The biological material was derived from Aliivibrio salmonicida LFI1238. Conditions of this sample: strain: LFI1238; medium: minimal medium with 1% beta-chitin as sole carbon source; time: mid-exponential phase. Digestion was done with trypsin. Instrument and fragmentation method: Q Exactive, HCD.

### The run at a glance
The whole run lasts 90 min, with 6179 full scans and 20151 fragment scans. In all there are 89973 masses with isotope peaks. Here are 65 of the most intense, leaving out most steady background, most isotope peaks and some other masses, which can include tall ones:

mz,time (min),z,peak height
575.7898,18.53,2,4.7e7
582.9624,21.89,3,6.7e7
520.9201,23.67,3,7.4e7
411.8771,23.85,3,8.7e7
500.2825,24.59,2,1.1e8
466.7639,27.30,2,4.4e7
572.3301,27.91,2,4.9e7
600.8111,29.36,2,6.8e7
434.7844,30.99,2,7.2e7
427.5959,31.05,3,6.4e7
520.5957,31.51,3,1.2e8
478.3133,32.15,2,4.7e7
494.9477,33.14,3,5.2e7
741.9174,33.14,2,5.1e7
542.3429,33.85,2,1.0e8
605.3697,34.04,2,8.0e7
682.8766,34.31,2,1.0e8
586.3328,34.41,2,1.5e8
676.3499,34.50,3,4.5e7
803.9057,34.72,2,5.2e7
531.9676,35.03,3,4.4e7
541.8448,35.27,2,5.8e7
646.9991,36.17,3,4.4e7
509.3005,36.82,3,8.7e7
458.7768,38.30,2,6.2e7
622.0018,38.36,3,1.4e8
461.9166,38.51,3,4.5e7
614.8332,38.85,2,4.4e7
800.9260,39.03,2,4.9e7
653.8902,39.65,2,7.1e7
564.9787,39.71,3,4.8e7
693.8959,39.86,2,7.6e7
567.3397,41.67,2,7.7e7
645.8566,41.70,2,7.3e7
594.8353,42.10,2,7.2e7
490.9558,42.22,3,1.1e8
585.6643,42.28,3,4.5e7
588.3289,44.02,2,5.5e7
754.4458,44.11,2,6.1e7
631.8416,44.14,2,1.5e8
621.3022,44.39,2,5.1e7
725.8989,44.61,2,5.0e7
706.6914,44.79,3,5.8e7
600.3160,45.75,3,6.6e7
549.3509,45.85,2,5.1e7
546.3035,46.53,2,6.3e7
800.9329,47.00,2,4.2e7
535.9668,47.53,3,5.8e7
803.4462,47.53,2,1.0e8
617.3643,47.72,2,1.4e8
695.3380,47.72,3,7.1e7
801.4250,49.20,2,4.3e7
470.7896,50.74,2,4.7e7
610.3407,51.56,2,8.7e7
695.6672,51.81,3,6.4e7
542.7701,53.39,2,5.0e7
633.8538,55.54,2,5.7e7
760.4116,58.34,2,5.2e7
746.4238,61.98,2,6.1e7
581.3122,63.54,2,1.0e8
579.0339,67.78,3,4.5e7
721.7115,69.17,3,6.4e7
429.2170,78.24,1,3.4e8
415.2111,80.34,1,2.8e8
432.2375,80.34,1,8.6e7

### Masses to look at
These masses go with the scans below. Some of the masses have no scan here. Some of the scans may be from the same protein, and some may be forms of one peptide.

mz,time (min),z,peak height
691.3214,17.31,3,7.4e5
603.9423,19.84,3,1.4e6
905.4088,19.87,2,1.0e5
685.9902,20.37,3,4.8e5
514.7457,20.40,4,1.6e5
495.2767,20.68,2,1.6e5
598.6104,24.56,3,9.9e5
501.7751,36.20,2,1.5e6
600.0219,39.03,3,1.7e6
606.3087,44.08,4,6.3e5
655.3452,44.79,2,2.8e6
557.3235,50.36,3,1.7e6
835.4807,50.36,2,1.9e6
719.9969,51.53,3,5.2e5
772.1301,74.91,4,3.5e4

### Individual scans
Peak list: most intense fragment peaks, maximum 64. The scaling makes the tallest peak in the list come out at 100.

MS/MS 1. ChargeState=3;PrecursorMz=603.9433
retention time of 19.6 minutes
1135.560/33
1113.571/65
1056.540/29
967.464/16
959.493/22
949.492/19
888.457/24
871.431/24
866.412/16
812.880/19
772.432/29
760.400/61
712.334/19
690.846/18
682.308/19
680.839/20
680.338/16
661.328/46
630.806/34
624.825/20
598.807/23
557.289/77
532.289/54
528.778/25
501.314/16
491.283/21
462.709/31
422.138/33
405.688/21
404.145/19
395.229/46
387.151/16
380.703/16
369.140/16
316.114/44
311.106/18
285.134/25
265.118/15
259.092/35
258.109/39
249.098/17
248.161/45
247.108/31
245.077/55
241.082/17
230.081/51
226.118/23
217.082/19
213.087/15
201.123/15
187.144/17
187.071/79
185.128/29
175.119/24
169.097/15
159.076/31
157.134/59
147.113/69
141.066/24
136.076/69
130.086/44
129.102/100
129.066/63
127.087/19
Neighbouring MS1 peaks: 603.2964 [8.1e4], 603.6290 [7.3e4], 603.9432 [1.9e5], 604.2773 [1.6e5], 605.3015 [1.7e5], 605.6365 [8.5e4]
Candidate sequences:
1. AGEEYM[Oxidation]GPAQVEHFTK [99%]
From: RNA polymerase-binding transcription factor DksA (dksA, B6ELD7)
Peak identities:
ion	m/z
b2+	129.066
y1-H2O+	129.102
y1-NH3+	130.086
immonium Y	136.076
y1+	147.113
internal-GE-CO	159.076
internal-PA	169.097
internal-GE	187.071
internal-GPA	226.118
internal-EE-H2O	241.082
y2+	248.161
b3+	258.109
internal-EE	259.092
internal-HF	285.134
internal-YM[Oxidation]	311.106
internal-GEE	316.114
b4-H2O+	369.140
y6++	380.703
b4+	387.151
y3+	395.229
y9++	528.778
y4+	532.289
y10++	557.289
y11-CH4SO++	598.807
y11++	630.806
y5+	661.328
y12-CH4SO++	680.338
y12-CH4SO++ isotope	680.839
y12++	712.334
y6+	760.400
y7-NH3+	871.431
y7+	888.457
y8+	959.493
y9+	1056.540
y10+	1113.571

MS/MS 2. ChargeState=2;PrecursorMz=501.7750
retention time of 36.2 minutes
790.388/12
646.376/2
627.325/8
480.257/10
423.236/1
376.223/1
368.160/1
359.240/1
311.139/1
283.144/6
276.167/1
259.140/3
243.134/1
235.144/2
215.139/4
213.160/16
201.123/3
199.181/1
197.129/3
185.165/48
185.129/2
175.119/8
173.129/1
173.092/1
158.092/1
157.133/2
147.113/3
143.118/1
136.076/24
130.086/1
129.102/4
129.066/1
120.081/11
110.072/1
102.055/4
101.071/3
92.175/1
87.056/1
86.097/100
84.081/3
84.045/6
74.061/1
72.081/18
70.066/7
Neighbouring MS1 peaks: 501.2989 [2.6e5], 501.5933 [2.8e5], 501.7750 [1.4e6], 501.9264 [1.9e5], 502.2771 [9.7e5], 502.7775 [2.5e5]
Candidate sequences:
1. IVYFGFTR [99%]
From: Membrane protein (VSAL_II0796, B6ES65)
Peak identities:
ion	m/z
immonium V	72.081
immonium T	74.061
immonium L/I	86.097
immonium F	120.081
immonium Y	136.076
y1-NH3+	158.092
y1+	175.119
a2+	185.165
b2+	213.160
y2-NH3+	259.140
y2+	276.167
internal-YF-CO	283.144
internal-YF	311.139
internal-YFG	368.160
b3+	376.223
y3+	423.236
y4+	480.257
y5+	627.325
y6+	790.388

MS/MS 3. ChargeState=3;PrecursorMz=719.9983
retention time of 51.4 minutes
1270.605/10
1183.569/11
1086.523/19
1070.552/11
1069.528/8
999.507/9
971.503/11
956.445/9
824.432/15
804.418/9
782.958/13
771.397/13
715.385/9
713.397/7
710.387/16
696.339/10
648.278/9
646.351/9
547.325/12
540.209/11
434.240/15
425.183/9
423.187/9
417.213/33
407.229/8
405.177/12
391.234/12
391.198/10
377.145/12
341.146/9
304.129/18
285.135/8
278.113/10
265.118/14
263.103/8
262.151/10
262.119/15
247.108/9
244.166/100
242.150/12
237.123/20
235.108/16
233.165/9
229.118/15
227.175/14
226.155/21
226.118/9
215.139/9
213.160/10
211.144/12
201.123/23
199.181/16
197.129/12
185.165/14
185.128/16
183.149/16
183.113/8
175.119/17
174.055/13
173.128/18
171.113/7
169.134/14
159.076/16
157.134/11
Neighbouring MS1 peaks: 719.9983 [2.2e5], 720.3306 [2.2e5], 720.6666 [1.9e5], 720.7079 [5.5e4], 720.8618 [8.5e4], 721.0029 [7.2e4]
Candidate sequences:
1. HFFSEVESAADEISAMYPK [90%]
From: Exported protein (VSAL_I1060, B6EIV1)
Peak identities:
ion	m/z
y2-H2O+	226.155
y2+	244.166
b2+	285.135
y3+	407.229
b5+	648.278
y6+	696.339

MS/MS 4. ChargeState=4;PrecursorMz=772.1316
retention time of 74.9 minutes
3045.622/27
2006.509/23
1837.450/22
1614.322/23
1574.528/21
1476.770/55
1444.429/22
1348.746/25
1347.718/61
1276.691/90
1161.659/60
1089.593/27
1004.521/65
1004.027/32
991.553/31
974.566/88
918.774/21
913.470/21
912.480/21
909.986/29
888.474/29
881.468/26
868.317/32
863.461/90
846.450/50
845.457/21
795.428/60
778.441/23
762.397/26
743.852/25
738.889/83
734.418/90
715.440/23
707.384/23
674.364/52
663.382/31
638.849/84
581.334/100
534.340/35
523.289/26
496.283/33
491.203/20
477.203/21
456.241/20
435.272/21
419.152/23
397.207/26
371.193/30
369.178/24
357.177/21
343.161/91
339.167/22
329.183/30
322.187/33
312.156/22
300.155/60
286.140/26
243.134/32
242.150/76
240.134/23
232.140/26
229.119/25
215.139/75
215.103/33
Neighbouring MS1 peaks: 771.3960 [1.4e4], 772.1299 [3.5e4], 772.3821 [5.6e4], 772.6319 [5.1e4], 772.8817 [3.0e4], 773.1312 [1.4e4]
Candidate sequences: not identified

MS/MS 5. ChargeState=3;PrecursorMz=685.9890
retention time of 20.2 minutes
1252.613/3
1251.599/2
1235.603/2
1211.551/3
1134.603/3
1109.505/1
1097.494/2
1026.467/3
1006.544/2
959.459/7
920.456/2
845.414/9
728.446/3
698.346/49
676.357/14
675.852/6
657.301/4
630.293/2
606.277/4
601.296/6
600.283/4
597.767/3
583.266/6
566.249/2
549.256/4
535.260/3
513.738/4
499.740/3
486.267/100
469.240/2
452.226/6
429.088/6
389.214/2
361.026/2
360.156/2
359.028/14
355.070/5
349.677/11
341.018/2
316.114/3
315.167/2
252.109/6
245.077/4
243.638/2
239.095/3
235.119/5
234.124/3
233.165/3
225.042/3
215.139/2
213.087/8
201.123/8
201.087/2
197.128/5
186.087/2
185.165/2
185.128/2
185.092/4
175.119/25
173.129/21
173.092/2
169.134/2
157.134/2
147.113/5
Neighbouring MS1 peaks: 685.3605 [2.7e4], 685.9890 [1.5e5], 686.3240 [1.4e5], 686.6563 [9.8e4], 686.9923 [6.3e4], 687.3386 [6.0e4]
Candidate sequences:
1. TVNHMKDEAANFPDPVDR [99%]
From: RNA polymerase-binding transcription factor DksA (dksA, B6ELD7)
Peak identities:
ion	m/z
internal-PV-CO	169.134
internal-EA-CO	173.092
a2+	173.129
y1+	175.119
internal-PD-CO	185.092
internal-AN	186.087
internal-PV	197.128
internal-EA	201.087
b2+	201.123
internal-PD	213.087
y4++	243.638
internal-DE	245.077
internal-NH	252.109
b3+	315.167
internal-DEA	316.114
y6++	349.677
internal-FPD	360.156
y3+	389.214
b4+	452.226
y4-NH3+	469.240
y4+	486.267
b9++	513.738
b10++	549.256
b5+	583.266
b11-NH3++	597.767
y5+	601.296
b11++	606.277
y6+	698.346
y7+	845.414
y8+	959.459
b9+	1026.467
b11+	1211.551

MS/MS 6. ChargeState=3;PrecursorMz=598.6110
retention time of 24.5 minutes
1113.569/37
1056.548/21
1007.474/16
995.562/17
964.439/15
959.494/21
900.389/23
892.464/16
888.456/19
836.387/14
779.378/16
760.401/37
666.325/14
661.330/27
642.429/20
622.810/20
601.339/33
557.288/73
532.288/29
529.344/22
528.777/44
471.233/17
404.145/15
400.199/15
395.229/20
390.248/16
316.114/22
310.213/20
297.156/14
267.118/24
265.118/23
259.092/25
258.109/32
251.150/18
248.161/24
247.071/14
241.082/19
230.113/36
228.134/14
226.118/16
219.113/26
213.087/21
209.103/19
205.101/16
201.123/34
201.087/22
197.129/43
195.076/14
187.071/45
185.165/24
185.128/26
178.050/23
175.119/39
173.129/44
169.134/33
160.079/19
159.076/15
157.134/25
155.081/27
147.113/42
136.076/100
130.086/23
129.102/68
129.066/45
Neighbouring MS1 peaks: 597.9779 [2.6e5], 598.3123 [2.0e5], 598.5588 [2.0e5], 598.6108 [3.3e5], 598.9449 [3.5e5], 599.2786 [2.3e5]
Against scan 1, the neutral mass is about 16.00 Da lighter. Shared peaks include that scan's y5+, y6+, y7+, y8+, y9+, y9++, y10+ and y10++. Shifted by that mass, divided by the ion's charge: that scan's y11++ to 622.810.
Candidate sequences:
1. AGEEYMGPAQVEHFTK [99%]
From: RNA polymerase-binding transcription factor DksA (dksA, B6ELD7)
Peak identities:
ion	m/z
b2+	129.066
y1-H2O+	129.102
y1-NH3+	130.086
immonium Y	136.076
y1+	147.113
internal-GPA	226.118
a3+	230.113
y2+	248.161
b3+	258.109
internal-PAQ	297.156
internal-GEE	316.114
y3+	395.229
y9++	528.777
y4+	532.288
y10++	557.288
y11++	622.810
y5+	661.330
y6+	760.401
y7+	888.456
y8+	959.494
y9+	1056.548
y10+	1113.569

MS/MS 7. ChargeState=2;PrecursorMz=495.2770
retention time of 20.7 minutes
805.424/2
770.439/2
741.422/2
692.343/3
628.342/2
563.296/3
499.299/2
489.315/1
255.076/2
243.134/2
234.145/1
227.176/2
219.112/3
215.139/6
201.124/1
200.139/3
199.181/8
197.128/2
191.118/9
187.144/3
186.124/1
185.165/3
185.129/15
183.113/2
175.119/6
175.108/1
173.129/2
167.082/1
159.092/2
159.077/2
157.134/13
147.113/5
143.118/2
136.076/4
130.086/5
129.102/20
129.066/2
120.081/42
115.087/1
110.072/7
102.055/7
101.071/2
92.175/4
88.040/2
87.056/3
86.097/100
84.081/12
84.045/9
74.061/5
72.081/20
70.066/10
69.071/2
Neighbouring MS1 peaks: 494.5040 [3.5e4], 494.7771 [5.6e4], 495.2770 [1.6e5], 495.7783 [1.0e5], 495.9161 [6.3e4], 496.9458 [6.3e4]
Candidate sequences:
1. IALEAM[Oxidation]VAR [99%]
From: Exported protein (VSAL_I1060, B6EIV1)
Peak identities:
ion	m/z
immonium V	72.081
immonium E-H2O	84.045
immonium L/I	86.097
immonium E	102.055
a2+	157.134
y1+	175.119
b2+	185.129
internal-LE-CO	215.139
internal-LE	243.134
y5-CH4SO+	499.299
y5+	563.296
y6-CH4SO+	628.342
y6+	692.343
y7-CH4SO+	741.422
y7+	805.424

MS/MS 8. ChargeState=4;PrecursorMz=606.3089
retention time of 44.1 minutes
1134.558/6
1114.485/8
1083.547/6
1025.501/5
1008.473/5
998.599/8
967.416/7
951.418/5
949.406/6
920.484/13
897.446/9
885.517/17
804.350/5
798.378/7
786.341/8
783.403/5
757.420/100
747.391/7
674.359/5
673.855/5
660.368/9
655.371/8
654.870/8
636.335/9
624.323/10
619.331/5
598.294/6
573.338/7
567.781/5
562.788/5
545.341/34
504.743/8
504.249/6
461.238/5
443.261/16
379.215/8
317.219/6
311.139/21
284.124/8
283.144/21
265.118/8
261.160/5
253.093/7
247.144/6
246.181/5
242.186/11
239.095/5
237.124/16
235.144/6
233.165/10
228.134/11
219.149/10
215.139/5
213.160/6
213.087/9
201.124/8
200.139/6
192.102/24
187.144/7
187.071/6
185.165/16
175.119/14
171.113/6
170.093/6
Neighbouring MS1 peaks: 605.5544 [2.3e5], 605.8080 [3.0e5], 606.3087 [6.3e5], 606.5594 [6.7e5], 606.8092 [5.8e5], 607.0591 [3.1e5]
Candidate sequences:
1. YTIDHSSYFYFLKPDGSLIR [99%]
From: Membrane protein (VSAL_II0796, B6ES65)
Peak identities:
ion	m/z
y1+	175.119
internal-TI-CO	187.144
internal-SL	201.124
internal-PD	213.087
internal-TI	215.139
internal-FL-CO	233.165
a2+	237.124
internal-LK	242.186
internal-DH	253.093
internal-FL	261.160
b2+	265.118
internal-YF-CO	283.144
internal-YF	311.139
y7++	379.215
y8++	443.261
y5+	545.341
y10++	573.338
y11++	654.870
y11++ isotope	655.371
y6+	660.368
y7+	757.420
b7-H2O+	786.341
b7+	804.350
y8+	885.517
b8-H2O+	949.406
b8+	967.416
y9+	998.599
b9+	1114.485
Likely interfering peptide: AVALHADLEYVLVQVEAHGEQK, 4+, precursor 605.57. Ions: b2+ 171.113, y4+ 461.238, y5+ 598.294, y7+ 798.378, y8+ 897.446, b9+ 920.484, y9+ 1025.501, b10+ 1083.547

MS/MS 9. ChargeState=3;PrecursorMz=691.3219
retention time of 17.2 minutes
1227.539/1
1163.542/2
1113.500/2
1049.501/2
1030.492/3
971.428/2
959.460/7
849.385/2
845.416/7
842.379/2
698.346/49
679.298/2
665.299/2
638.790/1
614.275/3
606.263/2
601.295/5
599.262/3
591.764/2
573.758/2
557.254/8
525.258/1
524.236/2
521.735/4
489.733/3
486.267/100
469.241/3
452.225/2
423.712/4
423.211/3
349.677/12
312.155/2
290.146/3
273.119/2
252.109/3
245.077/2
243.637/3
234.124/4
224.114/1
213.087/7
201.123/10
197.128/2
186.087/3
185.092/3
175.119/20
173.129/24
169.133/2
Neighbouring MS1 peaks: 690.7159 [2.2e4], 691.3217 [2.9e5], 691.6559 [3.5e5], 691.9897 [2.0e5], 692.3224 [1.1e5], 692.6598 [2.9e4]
Compared with scan 5, this peptide measures about 16.00 Da heavier. The peaks in common include that scan's y1+, y4+, y4++, y5+, y6+, y6++, y7+ and y8+. Moved by the same mass, divided by the ion's charge: scan 5's b5+ to 599.262, b9++ to 521.735, b10++ to 557.254, b11+ to 1227.539, b11++ to 614.275.
Candidate sequences:
1. TVNHM[Oxidation]KDEAANFPDPVDR [99%]
From: RNA polymerase-binding transcription factor DksA (dksA, B6ELD7)
Peak identities:
ion	m/z
internal-PV-CO	169.133
a2+	173.129
y1+	175.119
internal-PD-CO	185.092
internal-AN	186.087
internal-PV	197.128
b2+	201.123
internal-PD	213.087
internal-NH-CO	224.114
y4++	243.637
internal-DE	245.077
internal-NH	252.109
y2-NH3+	273.119
y2+	290.146
internal-DPV	312.155
y6++	349.677
y7++	423.211
y7++ isotope	423.712
b4+	452.225
y4-NH3+	469.241
y4+	486.267
b9++	521.735
internal-PDPVD	524.236
b10++	557.254
b5+	599.262
y5+	601.295
b11++	614.275
b12-NH3++	679.298
y6+	698.346
b7+	842.379
y7+	845.416
y8+	959.460
b8+	971.428
y9+	1030.492
b10-CH4SO+	1049.501
b10+	1113.500
b11-CH4SO+	1163.542
b11+	1227.539

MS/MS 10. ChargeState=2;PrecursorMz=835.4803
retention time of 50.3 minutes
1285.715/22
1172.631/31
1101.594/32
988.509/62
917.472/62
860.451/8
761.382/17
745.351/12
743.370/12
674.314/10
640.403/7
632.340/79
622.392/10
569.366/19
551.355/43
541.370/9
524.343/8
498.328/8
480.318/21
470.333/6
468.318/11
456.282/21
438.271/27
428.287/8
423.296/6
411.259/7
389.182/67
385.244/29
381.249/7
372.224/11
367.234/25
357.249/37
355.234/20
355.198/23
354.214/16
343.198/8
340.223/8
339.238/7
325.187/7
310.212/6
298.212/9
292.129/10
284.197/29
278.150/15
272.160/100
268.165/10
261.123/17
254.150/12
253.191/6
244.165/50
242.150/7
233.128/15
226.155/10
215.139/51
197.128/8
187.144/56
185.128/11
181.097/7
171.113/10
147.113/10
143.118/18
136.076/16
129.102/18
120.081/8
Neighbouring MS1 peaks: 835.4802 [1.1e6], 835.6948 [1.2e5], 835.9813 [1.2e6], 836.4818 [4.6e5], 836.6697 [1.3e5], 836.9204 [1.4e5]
Candidate sequences:
1. TLGILAIAGVEPYQPK [99%]
From: RNA polymerase-binding transcription factor DksA (dksA, B6ELD7)
Peak identities:
ion	m/z
y1-H2O+	129.102
immonium Y	136.076
internal-LG-CO	143.118
y1+	147.113
internal-LG	171.113
internal-LA	185.128
a2+	187.144
b2-H2O+	197.128
b2+	215.139
y2-H2O+	226.155
internal-PY-CO	233.128
internal-IAG	242.150
y2+	244.165
b3-H2O+	254.150
internal-PY	261.123
b3+	272.160
internal-LGI	284.197
internal-YQ	292.129
internal-ILA	298.212
y3-H2O+	354.214
y3-NH3+	355.198
internal-GILA	355.234
a4+	357.249
b4-H2O+	367.234
y3+	372.224
b4+	385.244
internal-PYQ	389.182
a5+	470.333
b5-H2O+	480.318
b5+	498.328
a6+	541.370
b6-H2O+	551.355
b6+	569.366
y5+	632.340
y6-H2O+	743.370
y6+	761.382
y7+	860.451
y8+	917.472
y9+	988.509
y10+	1101.594
y11+	1172.631
y12+	1285.715

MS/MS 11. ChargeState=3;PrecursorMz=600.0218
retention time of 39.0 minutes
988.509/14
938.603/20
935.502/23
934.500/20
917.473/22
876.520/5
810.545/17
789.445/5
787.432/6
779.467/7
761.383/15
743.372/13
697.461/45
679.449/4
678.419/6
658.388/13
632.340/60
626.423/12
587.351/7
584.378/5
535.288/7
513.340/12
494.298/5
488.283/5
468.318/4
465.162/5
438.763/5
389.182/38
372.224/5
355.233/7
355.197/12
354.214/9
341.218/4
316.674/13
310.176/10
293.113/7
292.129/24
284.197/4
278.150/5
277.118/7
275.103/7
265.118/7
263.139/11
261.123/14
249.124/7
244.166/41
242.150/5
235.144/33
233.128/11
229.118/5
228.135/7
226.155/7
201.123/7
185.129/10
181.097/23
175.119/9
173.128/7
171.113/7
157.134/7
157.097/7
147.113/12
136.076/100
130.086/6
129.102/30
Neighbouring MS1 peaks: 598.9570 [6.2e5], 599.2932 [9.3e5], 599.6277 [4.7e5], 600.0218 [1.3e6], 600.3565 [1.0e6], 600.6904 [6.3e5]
Against scan 10, the neutral mass is about 128.10 Da heavier. Recurring here: that scan's y1+, y2+, y3+, y5+, y6+, y8+ and y9+. Moved by the same mass: that scan's b4+ to 513.340 (b5+ here), b5+ to 626.423 (b6+ here), b6+ to 697.461 (b7+ here).
Candidate sequences:
1. KTLGILAIAGVEPYQPK [99%]
From: RNA polymerase-binding transcription factor DksA (dksA, B6ELD7)
Peak identities:
ion	m/z
y1-H2O+	129.102
y1-NH3+	130.086
immonium Y	136.076
y1+	147.113
internal-GV	157.097
internal-LA-CO	157.134
internal-LG	171.113
internal-LA	185.129
internal-VE-CO	201.123
y2-H2O+	226.155
internal-AGV	228.135
internal-VE	229.118
internal-PY-CO	233.128
internal-IAG	242.150
y2+	244.166
internal-PY	261.123
internal-LGI	284.197
internal-YQ	292.129
y5++	316.674
internal-IAGV	341.218
y3-H2O+	354.214
y3-NH3+	355.197
internal-GILA	355.233
y3+	372.224
internal-PYQ	389.182
b5+	513.340
y4+	535.288
b6+	626.423
y5+	632.340
b7-H2O+	679.449
b7+	697.461
y6-H2O+	743.372
y6+	761.383
b8+	810.545
y8+	917.473
b10+	938.603
y9+	988.509
Likely interfering peptide: YVFEAVLAER, 2+, precursor 598.82. Ions: y1+ 175.119, b2+ 263.139, y4+ 488.283, y5+ 587.351, y6+ 658.388, y7+ 787.432, y8+ 934.500

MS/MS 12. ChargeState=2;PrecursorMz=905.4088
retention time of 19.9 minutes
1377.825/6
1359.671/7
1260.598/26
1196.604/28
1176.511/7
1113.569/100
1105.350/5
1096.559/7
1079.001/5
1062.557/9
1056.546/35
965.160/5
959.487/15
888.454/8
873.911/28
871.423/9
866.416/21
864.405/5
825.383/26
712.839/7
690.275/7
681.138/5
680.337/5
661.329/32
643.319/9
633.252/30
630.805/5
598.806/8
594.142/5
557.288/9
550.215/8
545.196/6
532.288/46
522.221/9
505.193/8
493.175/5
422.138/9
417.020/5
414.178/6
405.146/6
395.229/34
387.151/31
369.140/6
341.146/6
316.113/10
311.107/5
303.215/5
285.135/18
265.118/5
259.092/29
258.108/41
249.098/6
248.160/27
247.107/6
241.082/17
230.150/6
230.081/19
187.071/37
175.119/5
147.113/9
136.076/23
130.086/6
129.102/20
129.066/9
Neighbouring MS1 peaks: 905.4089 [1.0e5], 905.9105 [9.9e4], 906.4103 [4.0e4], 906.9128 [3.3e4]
Same neutral mass as scan 1, in a different charge state and at about the same time. Shared peaks include scan 1's y4+, y5+, y7+, y8+, y9+, y10+, y10++ and y11++.
Candidate sequences:
1. AGEEYM[Oxidation]GPAQVEHFTK [99%]
From: RNA polymerase-binding transcription factor DksA (dksA, B6ELD7)
Peak identities:
ion	m/z
b2+	129.066
y1-H2O+	129.102
y1-NH3+	130.086
immonium Y	136.076
y1+	147.113
internal-GE	187.071
y2-H2O+	230.150
internal-EE-H2O	241.082
y2+	248.160
b3+	258.108
internal-EE	259.092
internal-HF	285.135
internal-YM[Oxidation]	311.107
internal-GEE	316.113
b4-H2O+	369.140
b4+	387.151
y3+	395.229
internal-EHF	414.178
a5+	522.221
y4+	532.288
b5+	550.215
y10++	557.288
y11-CH4SO++	598.806
y11++	630.805
b6-CH4SO+	633.252
y5-H2O+	643.319
y5+	661.329
b7-CH4SO+	690.275
y7-NH3+	871.423
y7+	888.454
y8+	959.487
y9+	1056.546
y10+	1113.569
y11-CH4SO+	1196.604
y11+	1260.598
y12-CH4SO+	1359.671

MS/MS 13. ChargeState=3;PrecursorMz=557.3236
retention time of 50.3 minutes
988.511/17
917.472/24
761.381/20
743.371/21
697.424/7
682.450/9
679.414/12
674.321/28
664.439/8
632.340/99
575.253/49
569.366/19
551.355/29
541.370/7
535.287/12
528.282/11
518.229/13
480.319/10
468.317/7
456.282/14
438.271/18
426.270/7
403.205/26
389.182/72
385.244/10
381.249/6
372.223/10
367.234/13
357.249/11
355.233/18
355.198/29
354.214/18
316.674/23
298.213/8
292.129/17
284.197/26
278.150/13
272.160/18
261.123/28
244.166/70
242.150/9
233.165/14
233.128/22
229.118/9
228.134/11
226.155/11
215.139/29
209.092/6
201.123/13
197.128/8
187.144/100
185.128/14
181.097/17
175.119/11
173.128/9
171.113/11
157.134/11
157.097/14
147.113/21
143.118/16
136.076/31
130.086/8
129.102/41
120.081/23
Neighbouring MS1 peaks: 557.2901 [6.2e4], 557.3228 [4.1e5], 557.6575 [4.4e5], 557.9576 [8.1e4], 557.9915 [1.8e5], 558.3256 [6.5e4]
Same neutral mass as scan 10, in a different charge state and at about the same time. Recurring here: scan 10's b6+, y1+, y2+, y3+, y5+, y6+, y8+ and y9+.
Candidate sequences:
1. TLGILAIAGVEPYQPK [99%]
From: RNA polymerase-binding transcription factor DksA (dksA, B6ELD7)
Peak identities:
ion	m/z
y1-H2O+	129.102
y1-NH3+	130.086
immonium Y	136.076
internal-LG-CO	143.118
y1+	147.113
internal-GV	157.097
internal-LA-CO	157.134
internal-LG	171.113
internal-LA	185.128
a2+	187.144
b2-H2O+	197.128
internal-VE-CO	201.123
b2+	215.139
y2-H2O+	226.155
internal-AGV	228.134
internal-VE	229.118
internal-PY-CO	233.128
internal-IAG	242.150
y2+	244.166
internal-PY	261.123
b3+	272.160
internal-LGI	284.197
internal-YQ	292.129
internal-ILA	298.213
y5++	316.674
y3-H2O+	354.214
y3-NH3+	355.198
internal-GILA	355.233
a4+	357.249
b4-H2O+	367.234
y3+	372.223
b4+	385.244
internal-PYQ	389.182
b5-H2O+	480.319
y4+	535.287
a6+	541.370
b6-H2O+	551.355
b6+	569.366
y5+	632.340
b7-H2O+	664.439
b7+	682.450
y6-H2O+	743.371
y6+	761.381
y8+	917.472
y9+	988.511

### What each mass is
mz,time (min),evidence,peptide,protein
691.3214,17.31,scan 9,TVNHM[Oxidation]KDEAANFPDPVDR,dksA
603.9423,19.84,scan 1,AGEEYM[Oxidation]GPAQVEHFTK,dksA
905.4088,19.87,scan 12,AGEEYM[Oxidation]GPAQVEHFTK,dksA
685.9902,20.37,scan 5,TVNHMKDEAANFPDPVDR,dksA
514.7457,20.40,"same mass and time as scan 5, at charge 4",TVNHMKDEAANFPDPVDR,dksA
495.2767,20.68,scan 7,IALEAM[Oxidation]VAR,Exported protein (B6EIV1)
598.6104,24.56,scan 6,AGEEYMGPAQVEHFTK,dksA
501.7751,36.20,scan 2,IVYFGFTR,Membrane protein (B6ES65)
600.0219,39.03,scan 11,KTLGILAIAGVEPYQPK,dksA
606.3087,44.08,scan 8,YTIDHSSYFYFLKPDGSLIR,Membrane protein (B6ES65)
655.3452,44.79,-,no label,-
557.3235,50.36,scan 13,TLGILAIAGVEPYQPK,dksA
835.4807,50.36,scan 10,TLGILAIAGVEPYQPK,dksA
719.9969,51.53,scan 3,HFFSEVESAADEISAMYPK,Exported protein (B6EIV1)
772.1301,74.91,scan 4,no label,-

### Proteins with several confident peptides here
- Scans 1, 5, 6, 9, 10, 11, 12 and 13: 4 peptides of RNA polymerase-binding transcription factor DksA (dksA, B6ELD7). These scans cover residues 15-47 and 63-80 of its 156 residues.
- Scans 2 and 8: 2 peptides of Membrane protein (VSAL_II0796, B6ES65). These scans cover residues 51-58 and 146-165 of its 188 residues.
- Scans 3 and 7: 2 peptides of Exported protein (VSAL_I1060, B6EIV1). These scans cover residues 51-69 and 302-310 of its 396 residues.